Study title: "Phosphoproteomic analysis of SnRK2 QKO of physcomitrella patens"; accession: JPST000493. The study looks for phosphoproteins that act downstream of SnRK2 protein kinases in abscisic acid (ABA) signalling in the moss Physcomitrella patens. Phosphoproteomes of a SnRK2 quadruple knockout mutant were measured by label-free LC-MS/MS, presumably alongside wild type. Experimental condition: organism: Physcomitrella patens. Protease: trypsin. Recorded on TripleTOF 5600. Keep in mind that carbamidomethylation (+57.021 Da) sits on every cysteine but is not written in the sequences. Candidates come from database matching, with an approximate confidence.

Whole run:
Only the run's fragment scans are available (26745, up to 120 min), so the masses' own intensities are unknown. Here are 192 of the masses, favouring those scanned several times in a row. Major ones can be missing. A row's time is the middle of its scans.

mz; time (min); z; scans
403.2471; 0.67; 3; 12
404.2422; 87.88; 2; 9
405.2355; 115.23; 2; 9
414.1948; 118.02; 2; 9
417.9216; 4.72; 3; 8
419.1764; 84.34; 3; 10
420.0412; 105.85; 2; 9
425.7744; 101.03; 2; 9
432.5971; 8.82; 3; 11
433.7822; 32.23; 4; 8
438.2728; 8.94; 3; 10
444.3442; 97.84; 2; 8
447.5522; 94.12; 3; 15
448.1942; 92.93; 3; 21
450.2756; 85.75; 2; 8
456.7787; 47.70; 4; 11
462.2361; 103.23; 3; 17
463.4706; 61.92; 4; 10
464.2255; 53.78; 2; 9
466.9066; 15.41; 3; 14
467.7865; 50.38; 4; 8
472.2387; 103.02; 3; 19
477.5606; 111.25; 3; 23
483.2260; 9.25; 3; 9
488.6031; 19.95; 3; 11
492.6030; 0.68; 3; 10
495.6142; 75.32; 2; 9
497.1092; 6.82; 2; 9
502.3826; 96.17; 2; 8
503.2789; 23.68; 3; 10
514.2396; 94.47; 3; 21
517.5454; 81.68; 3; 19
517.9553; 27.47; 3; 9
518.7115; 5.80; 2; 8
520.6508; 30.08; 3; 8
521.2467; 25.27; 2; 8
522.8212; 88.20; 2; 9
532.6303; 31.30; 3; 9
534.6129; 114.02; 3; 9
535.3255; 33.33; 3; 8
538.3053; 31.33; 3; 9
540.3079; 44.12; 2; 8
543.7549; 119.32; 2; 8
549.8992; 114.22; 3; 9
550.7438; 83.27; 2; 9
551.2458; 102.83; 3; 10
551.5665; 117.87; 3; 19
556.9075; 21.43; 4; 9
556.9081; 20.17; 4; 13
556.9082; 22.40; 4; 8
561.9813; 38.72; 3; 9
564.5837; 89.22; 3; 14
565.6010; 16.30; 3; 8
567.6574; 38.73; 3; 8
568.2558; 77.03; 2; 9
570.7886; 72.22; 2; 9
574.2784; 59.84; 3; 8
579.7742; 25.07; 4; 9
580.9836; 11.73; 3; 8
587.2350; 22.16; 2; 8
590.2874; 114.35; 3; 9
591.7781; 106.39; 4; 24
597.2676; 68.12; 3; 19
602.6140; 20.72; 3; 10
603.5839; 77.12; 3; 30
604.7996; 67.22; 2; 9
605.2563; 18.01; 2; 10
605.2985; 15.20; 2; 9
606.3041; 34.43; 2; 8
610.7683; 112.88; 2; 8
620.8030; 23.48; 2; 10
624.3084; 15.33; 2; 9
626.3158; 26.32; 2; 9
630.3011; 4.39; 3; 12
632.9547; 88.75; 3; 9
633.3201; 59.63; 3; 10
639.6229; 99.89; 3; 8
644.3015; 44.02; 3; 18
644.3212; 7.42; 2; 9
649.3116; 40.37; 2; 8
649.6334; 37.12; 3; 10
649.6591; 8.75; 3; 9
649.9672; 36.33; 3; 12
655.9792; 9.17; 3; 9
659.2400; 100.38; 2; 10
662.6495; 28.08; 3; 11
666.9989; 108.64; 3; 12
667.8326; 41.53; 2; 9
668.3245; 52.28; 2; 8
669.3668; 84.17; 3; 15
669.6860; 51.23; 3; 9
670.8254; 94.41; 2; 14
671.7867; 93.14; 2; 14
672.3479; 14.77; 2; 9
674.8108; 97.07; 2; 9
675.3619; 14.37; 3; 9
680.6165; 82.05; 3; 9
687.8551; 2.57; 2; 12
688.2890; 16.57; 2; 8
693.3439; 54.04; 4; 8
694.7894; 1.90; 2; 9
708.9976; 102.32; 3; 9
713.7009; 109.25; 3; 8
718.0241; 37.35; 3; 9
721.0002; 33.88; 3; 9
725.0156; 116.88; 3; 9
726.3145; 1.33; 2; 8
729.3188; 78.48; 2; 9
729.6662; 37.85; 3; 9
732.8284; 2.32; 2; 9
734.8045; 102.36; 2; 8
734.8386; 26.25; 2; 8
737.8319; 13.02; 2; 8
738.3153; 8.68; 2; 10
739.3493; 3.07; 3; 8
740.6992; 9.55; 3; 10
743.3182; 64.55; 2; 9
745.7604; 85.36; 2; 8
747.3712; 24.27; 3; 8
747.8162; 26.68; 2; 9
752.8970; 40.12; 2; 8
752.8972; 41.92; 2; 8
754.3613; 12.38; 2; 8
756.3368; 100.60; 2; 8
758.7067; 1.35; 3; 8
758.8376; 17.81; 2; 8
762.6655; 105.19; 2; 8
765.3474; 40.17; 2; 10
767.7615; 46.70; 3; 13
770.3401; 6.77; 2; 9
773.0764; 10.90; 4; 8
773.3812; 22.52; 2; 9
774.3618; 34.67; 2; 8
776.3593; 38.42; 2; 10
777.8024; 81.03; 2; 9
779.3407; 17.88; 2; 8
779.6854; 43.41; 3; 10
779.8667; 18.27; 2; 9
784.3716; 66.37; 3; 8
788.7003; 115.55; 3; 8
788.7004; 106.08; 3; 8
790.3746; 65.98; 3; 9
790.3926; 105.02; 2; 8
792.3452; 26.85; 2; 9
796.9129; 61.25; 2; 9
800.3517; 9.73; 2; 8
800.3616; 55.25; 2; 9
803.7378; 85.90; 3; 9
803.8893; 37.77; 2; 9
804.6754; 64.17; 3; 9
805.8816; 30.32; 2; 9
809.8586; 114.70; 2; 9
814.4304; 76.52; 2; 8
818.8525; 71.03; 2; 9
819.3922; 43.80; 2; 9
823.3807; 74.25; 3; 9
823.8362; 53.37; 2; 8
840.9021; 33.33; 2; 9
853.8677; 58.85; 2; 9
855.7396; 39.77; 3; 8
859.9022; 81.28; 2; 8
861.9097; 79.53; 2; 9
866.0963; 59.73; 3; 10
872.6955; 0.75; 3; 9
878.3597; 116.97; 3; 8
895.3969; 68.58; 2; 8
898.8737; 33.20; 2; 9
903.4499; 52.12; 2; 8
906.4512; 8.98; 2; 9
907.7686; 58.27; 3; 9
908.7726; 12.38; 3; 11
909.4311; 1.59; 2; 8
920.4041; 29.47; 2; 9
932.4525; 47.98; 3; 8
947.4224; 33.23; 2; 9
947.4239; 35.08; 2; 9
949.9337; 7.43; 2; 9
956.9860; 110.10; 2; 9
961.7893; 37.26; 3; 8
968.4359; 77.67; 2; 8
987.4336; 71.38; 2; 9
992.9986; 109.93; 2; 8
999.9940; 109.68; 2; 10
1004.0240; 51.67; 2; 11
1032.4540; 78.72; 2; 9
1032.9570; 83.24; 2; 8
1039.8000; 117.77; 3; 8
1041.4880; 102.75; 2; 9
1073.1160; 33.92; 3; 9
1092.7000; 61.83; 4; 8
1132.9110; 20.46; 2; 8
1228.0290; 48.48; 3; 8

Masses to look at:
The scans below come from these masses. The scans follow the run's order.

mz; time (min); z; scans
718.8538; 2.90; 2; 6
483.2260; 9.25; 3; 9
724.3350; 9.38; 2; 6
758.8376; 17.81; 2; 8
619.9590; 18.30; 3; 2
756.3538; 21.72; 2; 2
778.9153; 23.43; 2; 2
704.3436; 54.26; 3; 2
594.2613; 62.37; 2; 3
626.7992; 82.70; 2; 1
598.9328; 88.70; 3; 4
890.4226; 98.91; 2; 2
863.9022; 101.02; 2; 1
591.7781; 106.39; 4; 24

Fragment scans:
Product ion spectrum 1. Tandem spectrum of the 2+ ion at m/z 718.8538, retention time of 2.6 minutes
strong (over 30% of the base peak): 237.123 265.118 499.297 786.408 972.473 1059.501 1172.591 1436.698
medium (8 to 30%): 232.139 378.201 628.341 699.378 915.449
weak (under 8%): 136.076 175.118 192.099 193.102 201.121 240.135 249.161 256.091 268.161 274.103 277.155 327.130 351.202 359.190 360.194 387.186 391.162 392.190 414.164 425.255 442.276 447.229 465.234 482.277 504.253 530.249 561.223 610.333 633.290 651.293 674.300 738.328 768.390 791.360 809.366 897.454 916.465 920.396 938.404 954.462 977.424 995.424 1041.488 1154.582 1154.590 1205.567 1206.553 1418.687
Possible peptides: {"TYLSGESAEGPIGR": "99%"}
Interpreted peaks: 136.08 imm(Y); 175.12 y1; 201.12 LS internal; 232.14 y2; 237.12 a2; 249.16 YL-28 internal; 256.09 SGE-18 internal; 265.12 b2; 274.10 SGE internal; 277.16 YL internal; 360.19 b3-18; 378.20 b3; 387.19 LSGE internal; 425.26 y4-17; 442.28 y4; 447.23 b4-18; 465.23 b4; 482.28 y5-17; 499.30 y5; 530.25 y11^2; 610.33 y6-18; 628.34 y6; 633.29 b6-18; 651.29 b6; 699.38 y7; 738.33 b7; 768.39 y8-18; 786.41 y8; 791.36 b8-18; 809.37 b8; 915.45 y9; 920.40 b9-18; 938.40 b9; 954.46 y10-18; 972.47 y10; 977.42 b10-18; 995.42 b10; 1041.49 y11-18; 1059.50 y11; 1154.58 y12-18; 1172.59 y12; 1205.57 b12; 1436.70 precursor

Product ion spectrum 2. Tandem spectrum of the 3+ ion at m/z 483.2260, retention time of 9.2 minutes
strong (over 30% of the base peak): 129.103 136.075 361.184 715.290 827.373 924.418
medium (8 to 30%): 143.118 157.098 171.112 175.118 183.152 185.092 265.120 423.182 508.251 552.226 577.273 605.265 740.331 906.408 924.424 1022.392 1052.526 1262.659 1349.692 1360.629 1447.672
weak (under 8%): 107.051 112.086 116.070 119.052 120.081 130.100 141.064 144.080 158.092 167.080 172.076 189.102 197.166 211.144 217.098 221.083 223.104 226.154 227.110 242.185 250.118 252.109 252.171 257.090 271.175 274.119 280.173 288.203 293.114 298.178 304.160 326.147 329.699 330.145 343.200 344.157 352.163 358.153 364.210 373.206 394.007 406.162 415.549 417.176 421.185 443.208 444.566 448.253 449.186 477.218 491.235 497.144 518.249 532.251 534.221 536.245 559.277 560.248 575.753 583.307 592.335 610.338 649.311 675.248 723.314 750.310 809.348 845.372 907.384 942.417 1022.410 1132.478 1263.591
Possible peptides: {"SPIKPSYS[Phospho]FGER": "99%"}
Interpreted peaks: 112.09 imm(R-17); 120.08 imm(F); 136.08 imm(Y); 157.10 a2; 158.09 y1-17; 167.08 b2-18; 175.12 y1; 185.09 b2; 298.18 b3; 304.16 y2; 344.16 y3-17; 361.18 y3; 477.22 precursor-18^3; 508.25 y4; 575.75 y9^2; 577.27 y5-98; 583.31 y10-98^2; 592.34 b6-18; 675.25 y5; 740.33 y6-98; 827.37 y7-98; 924.42 y8-98; 1022.39 y8; 1052.53 y9-98; 1132.48 y9-18; 1262.66 y11-98; 1263.59 y10; 1360.63 y11

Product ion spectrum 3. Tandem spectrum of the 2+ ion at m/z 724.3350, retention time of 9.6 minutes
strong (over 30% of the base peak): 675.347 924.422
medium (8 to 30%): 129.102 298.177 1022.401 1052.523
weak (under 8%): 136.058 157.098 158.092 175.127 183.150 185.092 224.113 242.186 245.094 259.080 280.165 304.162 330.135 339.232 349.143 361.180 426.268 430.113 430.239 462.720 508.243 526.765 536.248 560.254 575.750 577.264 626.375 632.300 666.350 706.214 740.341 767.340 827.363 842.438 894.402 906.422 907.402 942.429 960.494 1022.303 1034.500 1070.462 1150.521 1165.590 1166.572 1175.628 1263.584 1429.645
Same neutral mass as scan 2, at another charge and at about the same time. The peaks in common include that scan's b2, b3, y2, y3, y4, y8, y9^2 and y10.
Possible peptides: {"SPIKPSYS[Phospho]FGER": "90%", "SPIKPS[Phospho]YSFGER": "10%"}
Interpreted peaks for the first candidate: 157.10 a2; 158.09 y1-17; 185.09 b2; 242.19 IK internal; 280.17 b3-18; 298.18 b3; 304.16 y2; 361.18 y3; 426.27 b4; 462.72 y8-98^2; 508.24 y4; 526.77 y9-98^2; 575.75 y9^2; 577.26 y5-98; 632.30 y10^2; 675.35 precursor-98^2; 740.34 y6-98; 827.36 y7-98; 842.44 b8-98; 924.42 y8-98; 1022.40 y8; 1052.52 y9-98; 1070.46 b9-17; 1165.59 y10-98; 1263.58 y10

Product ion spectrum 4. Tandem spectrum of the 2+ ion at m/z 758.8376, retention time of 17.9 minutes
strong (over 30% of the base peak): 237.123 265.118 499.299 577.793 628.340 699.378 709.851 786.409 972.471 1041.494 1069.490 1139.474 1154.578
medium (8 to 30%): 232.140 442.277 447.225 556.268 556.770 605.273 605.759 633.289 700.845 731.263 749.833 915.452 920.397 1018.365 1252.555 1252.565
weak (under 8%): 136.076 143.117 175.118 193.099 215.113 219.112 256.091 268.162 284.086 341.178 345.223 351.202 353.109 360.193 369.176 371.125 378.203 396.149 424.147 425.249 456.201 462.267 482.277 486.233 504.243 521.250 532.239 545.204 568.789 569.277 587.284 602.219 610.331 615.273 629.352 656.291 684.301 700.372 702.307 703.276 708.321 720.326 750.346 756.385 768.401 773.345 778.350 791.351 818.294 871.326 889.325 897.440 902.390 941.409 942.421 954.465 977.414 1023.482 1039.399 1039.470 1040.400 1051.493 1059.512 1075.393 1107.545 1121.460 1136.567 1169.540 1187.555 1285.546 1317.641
Relative to scan 1, this peptide measures about 79.97 Da heavier. Recurring here: that scan's y2, y4, y5, y6, y7, y8, y9 and y10. Moved by the same mass: scan 1's b4 to 545.20, b6 to 731.26, b7 to 818.29, b8 to 889.33, b9 to 1018.37.
Possible peptides: {"TYLS[Phospho]GESAEGPIGR": "99%"}
Interpreted peaks: 136.08 imm(Y); 175.12 y1; 215.11 y2-17; 232.14 y2; 237.12 a2; 265.12 b2; 345.22 y3; 360.19 b3-18; 378.20 b3; 425.25 y4-17; 442.28 y4; 447.23 b4-98; 482.28 y5-17; 499.30 y5; 504.24 b5-98; 521.25 y11-98^2; 545.20 b4; 577.79 y12-98^2; 602.22 b5; 610.33 y6-18; 628.34 y6; 633.29 b6-98; 699.38 y7; 708.32 y13^2; 709.85 precursor-98^2; 720.33 b7-98; 731.26 b6; 749.83 precursor-18^2; 768.40 y8-18; 786.41 y8; 791.35 b8-98; 818.29 b7; 871.33 b8-18; 889.33 b8; 897.44 y9-18; 915.45 y9; 920.40 b9-98; 954.47 y10-18; 972.47 y10; 977.41 b10-98; 1018.37 b9; 1041.49 y11-98; 1075.39 b10; 1121.46 y11-18; 1139.47 y11; 1154.58 y12-98; 1187.56 b12-98; 1252.56 y12; 1285.55 b12; 1317.64 y13-98

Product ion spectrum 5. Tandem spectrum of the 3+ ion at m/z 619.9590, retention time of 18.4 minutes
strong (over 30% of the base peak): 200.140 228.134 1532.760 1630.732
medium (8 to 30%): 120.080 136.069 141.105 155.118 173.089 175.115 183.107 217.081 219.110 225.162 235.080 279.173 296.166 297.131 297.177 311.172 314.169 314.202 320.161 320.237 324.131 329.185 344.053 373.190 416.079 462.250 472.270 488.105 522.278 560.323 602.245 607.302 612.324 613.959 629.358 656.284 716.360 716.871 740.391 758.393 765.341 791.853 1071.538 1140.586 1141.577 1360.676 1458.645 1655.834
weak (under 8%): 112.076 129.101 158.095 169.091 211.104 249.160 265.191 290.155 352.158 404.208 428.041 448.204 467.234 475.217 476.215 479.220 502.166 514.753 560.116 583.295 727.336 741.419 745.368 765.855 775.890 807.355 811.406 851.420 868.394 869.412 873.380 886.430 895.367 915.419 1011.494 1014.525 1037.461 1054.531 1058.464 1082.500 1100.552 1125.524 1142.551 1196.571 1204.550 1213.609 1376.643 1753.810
Possible peptides: {"NITAFAANAEQS[Phospho]ATGRR": "95%"}
Interpreted peaks: 120.08 imm(F); 158.10 y1-17; 200.14 a2; 211.10 b2-17; 219.11 AF internal; 228.13 b2; 311.17 b3-18; 320.16 TAF internal; 329.19 b3; 472.27 y4-17; 560.32 y5; 607.30 y12-98^2; 613.96 precursor-18^3; 629.36 y6-98; 656.28 y12^2; 716.36 y14-98^2; 727.34 y6; 765.34 y14^2; 807.36 y15-17^2; 1037.46 y9-18; 1071.54 y10-98; 1142.55 y11-98; 1213.61 y12-98; 1360.68 y13-98; 1458.65 y13; 1532.76 y15-98; 1630.73 y15

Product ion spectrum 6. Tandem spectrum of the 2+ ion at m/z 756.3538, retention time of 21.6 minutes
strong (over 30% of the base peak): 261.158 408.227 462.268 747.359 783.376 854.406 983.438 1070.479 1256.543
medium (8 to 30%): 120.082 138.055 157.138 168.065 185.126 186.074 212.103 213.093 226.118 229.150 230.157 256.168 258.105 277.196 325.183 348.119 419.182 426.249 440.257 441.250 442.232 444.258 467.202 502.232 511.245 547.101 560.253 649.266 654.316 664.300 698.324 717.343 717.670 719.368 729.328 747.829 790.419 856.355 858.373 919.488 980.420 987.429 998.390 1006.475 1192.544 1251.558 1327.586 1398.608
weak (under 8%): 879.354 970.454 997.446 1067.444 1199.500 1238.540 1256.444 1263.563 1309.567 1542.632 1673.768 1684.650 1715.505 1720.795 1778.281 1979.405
Possible peptides: {"LAAGESEAEM[Oxidation]VFNK": "99%"}
Interpreted peaks: 120.08 imm(F); 185.13 b2; 256.17 b3; 261.16 y2; 348.12 AEM[Oxidation] internal; 408.23 y3; 442.23 b5; 511.25 b6-18; 654.32 y5; 664.30 y12^2; 719.37 y6-64; 729.33 b8; 747.36 precursor-18^2; 747.83 precursor-17^2; 783.38 y6; 854.41 y7; 858.37 b9; 983.44 y8; 1070.48 y9; 1192.54 y11-64; 1238.54 y11-18; 1251.56 b12; 1256.54 y11; 1309.57 y12-18; 1327.59 y12; 1398.61 y13

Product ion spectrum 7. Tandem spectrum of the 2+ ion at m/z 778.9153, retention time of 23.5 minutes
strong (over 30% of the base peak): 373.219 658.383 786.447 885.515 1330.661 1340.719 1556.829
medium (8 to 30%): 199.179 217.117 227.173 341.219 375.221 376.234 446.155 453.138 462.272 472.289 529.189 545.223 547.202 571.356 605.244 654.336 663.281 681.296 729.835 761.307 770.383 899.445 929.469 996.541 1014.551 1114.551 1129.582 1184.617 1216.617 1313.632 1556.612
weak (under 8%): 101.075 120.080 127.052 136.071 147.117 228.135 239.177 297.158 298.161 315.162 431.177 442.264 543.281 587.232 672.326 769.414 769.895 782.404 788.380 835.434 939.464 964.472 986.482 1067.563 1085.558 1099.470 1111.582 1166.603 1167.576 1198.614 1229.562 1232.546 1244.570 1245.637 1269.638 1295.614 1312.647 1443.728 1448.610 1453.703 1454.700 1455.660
Possible peptides: {"IINSDEVQSVVRPT": "99%"}
Interpreted peaks: 199.18 a2; 217.12 y2; 227.17 b2; 228.14 IN internal; 341.22 b3; 373.22 y3; 431.18 SDEV internal; 446.16 NSDE internal; 472.29 y4; 543.28 b5; 571.36 y5; 658.38 y6; 672.33 b6; 769.41 y7-17; 786.45 y7; 885.52 y8; 899.45 b8; 986.48 b9; 996.54 y9-18; 1014.55 y9; 1085.56 b10; 1111.58 y10-18; 1129.58 y10; 1166.60 b11-18; 1167.58 b11-17; 1184.62 b11; 1198.61 y11-18; 1216.62 y11; 1312.65 y12-18; 1313.63 y12-17; 1330.66 y12; 1340.72 b12; 1443.73 y13; 1556.83 precursor

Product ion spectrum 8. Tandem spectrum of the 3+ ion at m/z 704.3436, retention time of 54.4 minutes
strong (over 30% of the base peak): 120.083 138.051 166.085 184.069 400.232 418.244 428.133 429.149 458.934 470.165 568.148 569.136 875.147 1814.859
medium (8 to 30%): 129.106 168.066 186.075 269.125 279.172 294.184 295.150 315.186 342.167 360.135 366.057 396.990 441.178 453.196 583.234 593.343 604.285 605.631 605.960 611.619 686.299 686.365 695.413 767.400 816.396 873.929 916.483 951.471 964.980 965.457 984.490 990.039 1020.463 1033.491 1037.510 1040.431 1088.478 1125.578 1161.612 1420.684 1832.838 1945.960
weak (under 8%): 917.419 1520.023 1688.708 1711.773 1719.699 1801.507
Possible peptides: {"VKS[Phospho]PQASATKPDNNLNSLF": "70%"}
Interpreted peaks: 120.08 imm(F); 166.09 y1; 279.17 y2; 593.34 b6-98; 767.40 b15-98^2; 816.40 b15^2; 1033.49 y9; 1161.61 y10; 1420.68 y13; 1814.86 b17-18; 1832.84 b17; 1945.96 b18

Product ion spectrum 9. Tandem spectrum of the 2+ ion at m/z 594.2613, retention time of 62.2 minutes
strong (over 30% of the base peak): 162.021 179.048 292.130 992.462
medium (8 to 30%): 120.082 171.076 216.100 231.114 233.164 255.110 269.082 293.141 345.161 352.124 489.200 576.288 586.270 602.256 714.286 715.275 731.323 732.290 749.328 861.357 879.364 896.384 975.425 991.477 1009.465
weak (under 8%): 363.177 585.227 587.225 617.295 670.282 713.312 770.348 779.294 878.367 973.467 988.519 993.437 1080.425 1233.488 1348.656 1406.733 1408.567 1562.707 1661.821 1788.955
Possible peptides: {"NTNGSQFFLC": "99%"}
Interpreted peaks: 120.08 imm(F); 179.05 y1; 216.10 b2; 292.13 y2; 585.23 b6-17; 586.27 y4; 602.26 b6; 731.32 b7-18; 732.29 b7-17; 749.33 b7; 878.37 b8-18; 879.36 b8-17; 896.38 b8; 991.48 b9-18; 992.46 b9-17; 1009.47 b9

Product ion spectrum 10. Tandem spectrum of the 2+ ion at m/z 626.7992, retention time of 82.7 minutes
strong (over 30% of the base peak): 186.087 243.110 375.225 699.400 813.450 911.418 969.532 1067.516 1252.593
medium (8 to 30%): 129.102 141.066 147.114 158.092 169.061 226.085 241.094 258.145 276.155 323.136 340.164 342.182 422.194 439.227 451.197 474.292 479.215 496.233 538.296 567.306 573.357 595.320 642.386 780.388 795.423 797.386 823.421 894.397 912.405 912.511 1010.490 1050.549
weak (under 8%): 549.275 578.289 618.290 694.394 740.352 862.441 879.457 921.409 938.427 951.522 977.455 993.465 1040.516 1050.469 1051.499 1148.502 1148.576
Possible peptides: {"NAGVNGS[Phospho]VVVEK": "99%"}
Interpreted peaks: 129.10 y1-18; 147.11 y1; 158.09 a2; 169.06 b2-17; 186.09 b2; 226.09 b3-17; 243.11 b3; 258.15 y2-18; 276.16 y2; 342.18 b4; 375.23 y3; 474.29 y4; 573.36 y5; 618.29 precursor-17^2; 642.39 y6-98; 699.40 y7-98; 740.35 y6; 780.39 b9-98; 797.39 y7; 813.45 y8-98; 879.46 b10-98; 894.40 y8-17; 911.42 y8; 912.51 y9-98; 969.53 y10-98; 977.46 b10; 993.47 y9-17; 1010.49 y9; 1050.47 y10-17; 1067.52 y10; 1252.59 precursor

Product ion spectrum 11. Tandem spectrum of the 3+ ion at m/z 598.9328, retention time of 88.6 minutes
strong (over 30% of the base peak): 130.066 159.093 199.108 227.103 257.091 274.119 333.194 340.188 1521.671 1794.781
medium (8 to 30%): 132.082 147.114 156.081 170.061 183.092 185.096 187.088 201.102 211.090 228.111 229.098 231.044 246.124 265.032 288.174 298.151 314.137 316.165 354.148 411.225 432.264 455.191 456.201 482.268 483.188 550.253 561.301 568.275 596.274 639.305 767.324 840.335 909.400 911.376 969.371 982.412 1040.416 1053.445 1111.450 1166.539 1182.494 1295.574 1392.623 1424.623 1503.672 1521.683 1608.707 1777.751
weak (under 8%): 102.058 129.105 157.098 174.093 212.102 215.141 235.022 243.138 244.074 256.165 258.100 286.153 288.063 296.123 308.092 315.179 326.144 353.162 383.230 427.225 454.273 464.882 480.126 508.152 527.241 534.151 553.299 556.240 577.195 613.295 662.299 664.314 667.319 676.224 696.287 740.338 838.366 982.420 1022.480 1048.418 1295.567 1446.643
Possible peptides: {"CISS[Phospho]RAGVEAAQNSHK": "55%", "CIS[Phospho]SRAGVEAAQNSHK": "30%"}
Interpreted peaks for the first candidate: 147.11 y1; 246.12 a2; 274.12 b2; 298.15 y5-18^2; 456.20 b8^2; 556.24 b10^2; 596.27 y5-17; 613.30 y5; 667.32 y6-17; 911.38 b8; 1040.42 b9; 1111.45 b10; 1182.49 b11; 1424.62 b13; 1503.67 y14-18; 1521.68 y14; 1794.78 precursor

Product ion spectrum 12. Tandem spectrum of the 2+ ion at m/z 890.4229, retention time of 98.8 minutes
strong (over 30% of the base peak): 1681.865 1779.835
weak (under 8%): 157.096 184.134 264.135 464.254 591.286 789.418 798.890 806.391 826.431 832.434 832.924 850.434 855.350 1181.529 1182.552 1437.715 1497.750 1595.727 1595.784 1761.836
Possible peptides: {"S[Phospho]PPSIVNESSGQVSRR": "50%", "SPPS[Phospho]IVNESSGQVSRR": "15%", "SPPSIVNESSGQVS[Phospho]RR": "10%", "SPPSIVNESS[Phospho]GQVSRR": "5%"}
Interpreted peaks for the first candidate: 264.14 b3-98; 464.25 b5-98; 789.42 y7; 806.39 b8-98; 1497.75 y14-18; 1595.78 y15-17; 1779.84 precursor

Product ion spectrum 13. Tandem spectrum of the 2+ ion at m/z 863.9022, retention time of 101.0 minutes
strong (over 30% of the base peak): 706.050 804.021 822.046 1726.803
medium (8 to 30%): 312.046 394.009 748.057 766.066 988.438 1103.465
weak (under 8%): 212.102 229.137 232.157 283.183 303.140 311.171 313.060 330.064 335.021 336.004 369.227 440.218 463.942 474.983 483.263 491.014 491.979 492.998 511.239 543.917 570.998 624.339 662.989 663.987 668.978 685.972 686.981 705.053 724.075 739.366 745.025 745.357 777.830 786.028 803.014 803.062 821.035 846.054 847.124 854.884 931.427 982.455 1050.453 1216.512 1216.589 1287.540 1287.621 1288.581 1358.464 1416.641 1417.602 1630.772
Possible peptides: {"PGGVEAIDGGEQAGGAEGR": "90%"}
Interpreted peaks: 212.10 b3; 311.17 b4; 440.22 b5; 624.34 b7; 739.37 b8; 745.36 y8; 854.88 precursor-18^2; 931.43 y10; 982.46 b11; 988.44 y11; 1103.47 y12; 1416.64 y15; 1726.80 precursor

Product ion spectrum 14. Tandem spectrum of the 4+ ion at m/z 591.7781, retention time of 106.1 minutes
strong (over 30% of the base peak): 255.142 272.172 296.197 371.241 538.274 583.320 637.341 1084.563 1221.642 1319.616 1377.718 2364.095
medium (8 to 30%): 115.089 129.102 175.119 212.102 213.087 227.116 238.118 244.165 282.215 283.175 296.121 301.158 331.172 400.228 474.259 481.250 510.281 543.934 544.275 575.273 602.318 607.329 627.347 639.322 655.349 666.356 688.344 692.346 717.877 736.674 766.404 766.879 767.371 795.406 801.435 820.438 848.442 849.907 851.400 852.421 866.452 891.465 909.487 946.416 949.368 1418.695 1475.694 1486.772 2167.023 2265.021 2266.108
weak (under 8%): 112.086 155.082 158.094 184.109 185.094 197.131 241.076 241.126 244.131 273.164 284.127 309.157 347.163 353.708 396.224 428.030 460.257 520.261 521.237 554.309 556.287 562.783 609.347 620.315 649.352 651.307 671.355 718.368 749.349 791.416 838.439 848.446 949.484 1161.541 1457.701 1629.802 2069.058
Possible peptides: {"VGSRPGT[Phospho]PGGVSSRPQT[Phospho]PDVPR": "50%", "VGSRPGT[Phospho]PGGVSS[Phospho]RPQTPDVPR": "40%", "VGSRPGT[Phospho]PGGVS[Phospho]SRPQTPDVPR": "10%"}
Interpreted peaks for the first candidate: 112.09 imm(R-17); 129.10 a2; 155.08 PG internal; 158.09 y1-17; 175.12 y1; 185.09 PD-28 internal; 197.13 VP internal; 212.10 PGG internal; 213.09 PD internal; 244.13 b3; 255.14 y2-17; 272.17 y2; 331.17 SSR internal; 371.24 y3; 400.23 b4; 474.26 b11-98^2; 543.93 y15^3; 554.31 b6; 583.32 y5; 637.34 b7-98; 651.31 y11-18^2; 666.36 y6-98; 717.88 y14-98^2; 736.67 y20^3; 766.40 y15-98^2; 766.88 y14^2; 791.42 b9-98; 848.44 b10-98; 891.47 y8-98; 946.42 b10; 1221.64 y11-98; 1319.62 y11; 1377.72 y13-98; 1418.70 y12; 1457.70 y13-18; 1475.69 y13; 1629.80 y15; 2167.02 y21-98; 2265.02 y21; 2364.10 precursor

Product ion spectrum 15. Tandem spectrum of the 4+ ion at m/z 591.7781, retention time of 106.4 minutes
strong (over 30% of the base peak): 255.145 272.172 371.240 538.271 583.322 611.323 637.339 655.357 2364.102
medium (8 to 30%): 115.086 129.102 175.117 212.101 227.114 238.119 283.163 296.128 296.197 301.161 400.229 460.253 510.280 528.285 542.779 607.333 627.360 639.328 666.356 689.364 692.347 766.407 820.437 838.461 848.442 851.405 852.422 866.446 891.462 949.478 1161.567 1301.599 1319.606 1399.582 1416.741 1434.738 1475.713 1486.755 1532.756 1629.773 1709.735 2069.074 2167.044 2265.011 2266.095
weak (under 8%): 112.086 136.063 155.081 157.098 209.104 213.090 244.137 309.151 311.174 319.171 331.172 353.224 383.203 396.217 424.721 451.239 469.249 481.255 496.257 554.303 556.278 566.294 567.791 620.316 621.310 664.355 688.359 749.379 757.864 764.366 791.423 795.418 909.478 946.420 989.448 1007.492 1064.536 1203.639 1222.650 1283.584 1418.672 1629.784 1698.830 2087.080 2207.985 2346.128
Possible peptides: {"VGSRPGT[Phospho]PGGVSSRPQT[Phospho]PDVPR": "98%"}
Interpreted peaks: 112.09 imm(R-17); 129.10 a2; 155.08 PG internal; 157.10 b2; 175.12 y1; 212.10 PGG internal; 255.15 y2-17; 272.17 y2; 283.16 y5-18^2; 301.16 GSR internal; 319.17 b7-98^2; 331.17 SSR internal; 371.24 y3; 383.20 b4-17; 396.22 b9-98^2; 400.23 b4; 424.72 b10-98^2; 469.25 y4-17; 554.30 b6; 566.29 y5-17; 583.32 y5; 611.32 y11-98^2; 637.34 b7-98; 639.33 b14-98^2; 666.36 y6-98; 689.36 y13-98^2; 757.86 y14-18^2; 766.41 y15-98^2; 791.42 b9-98; 848.44 b10-98; 891.46 y8-98; 946.42 b10; 989.45 y8; 1301.60 y11-18; 1319.61 y11; 1418.67 y12; 1434.74 y14-98; 1475.71 y13; 1629.77 y15; 2167.04 y21-98; 2207.99 y20; 2265.01 y21

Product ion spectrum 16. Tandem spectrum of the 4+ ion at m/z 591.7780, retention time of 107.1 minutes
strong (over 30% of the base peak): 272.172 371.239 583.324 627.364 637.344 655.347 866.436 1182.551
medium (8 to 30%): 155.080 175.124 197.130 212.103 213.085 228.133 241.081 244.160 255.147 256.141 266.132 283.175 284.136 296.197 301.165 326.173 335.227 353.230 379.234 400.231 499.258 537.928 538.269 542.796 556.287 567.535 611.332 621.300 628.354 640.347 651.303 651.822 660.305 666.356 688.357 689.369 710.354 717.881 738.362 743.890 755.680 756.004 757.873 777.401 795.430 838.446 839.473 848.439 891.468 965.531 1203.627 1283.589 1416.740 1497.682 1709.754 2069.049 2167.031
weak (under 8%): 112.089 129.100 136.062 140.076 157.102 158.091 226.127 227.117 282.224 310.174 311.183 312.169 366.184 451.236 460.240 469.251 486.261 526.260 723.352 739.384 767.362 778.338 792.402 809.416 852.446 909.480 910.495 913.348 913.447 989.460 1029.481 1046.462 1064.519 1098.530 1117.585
Possible peptides: {"VGSRPGTPGGVSS[Phospho]RPQT[Phospho]PDVPR": "50%", "VGSRPGTPGGVS[Phospho]SRPQT[Phospho]PDVPR": "35%", "VGSRPGTPGGVS[Phospho]S[Phospho]RPQTPDVPR": "10%"}
Interpreted peaks for the first candidate: 129.10 a2; 155.08 PG internal; 158.09 y1-17; 197.13 VP internal; 212.10 PGG internal; 255.15 y2-17; 272.17 y2; 311.18 RPG internal; 353.23 y3-18; 371.24 y3; 400.23 b4; 486.26 y4; 583.32 y5; 637.34 b7-18; 651.30 y11-98^2; 655.35 b7; 666.36 y6-98; 755.68 y21^3; 757.87 y14-98^2; 778.34 y13^2; 792.40 b9-17; 809.42 b9; 848.44 b10-18; 866.44 b10; 891.47 y8-98; 965.53 b11; 989.46 y8; 1182.55 precursor^2; 1709.75 y15; 2167.03 y21-98

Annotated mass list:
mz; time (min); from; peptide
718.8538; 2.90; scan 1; TYLSGESAEGPIGR
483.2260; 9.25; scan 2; SPIKPSYS[Phospho]FGER
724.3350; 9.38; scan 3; SPIKPSYS[Phospho]FGER (site uncertain)
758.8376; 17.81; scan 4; TYLS[Phospho]GESAEGPIGR
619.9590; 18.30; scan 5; NITAFAANAEQS[Phospho]ATGRR
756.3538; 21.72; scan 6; LAAGESEAEM[Oxidation]VFNK
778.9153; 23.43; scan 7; IINSDEVQSVVRPT
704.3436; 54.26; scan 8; VKS[Phospho]PQASATKPDNNLNSLF (uncertain)
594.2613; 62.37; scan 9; NTNGSQFFLC
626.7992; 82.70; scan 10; NAGVNGS[Phospho]VVVEK
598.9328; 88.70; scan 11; CISS[Phospho]RAGVEAAQNSHK (site uncertain)
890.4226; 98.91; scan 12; S[Phospho]PPSIVNESSGQVSRR (site uncertain)
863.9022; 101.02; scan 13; PGGVEAIDGGEQAGGAEGR
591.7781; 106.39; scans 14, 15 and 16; VGSRPGT[Phospho]PGGVSSRPQT[Phospho]PDVPR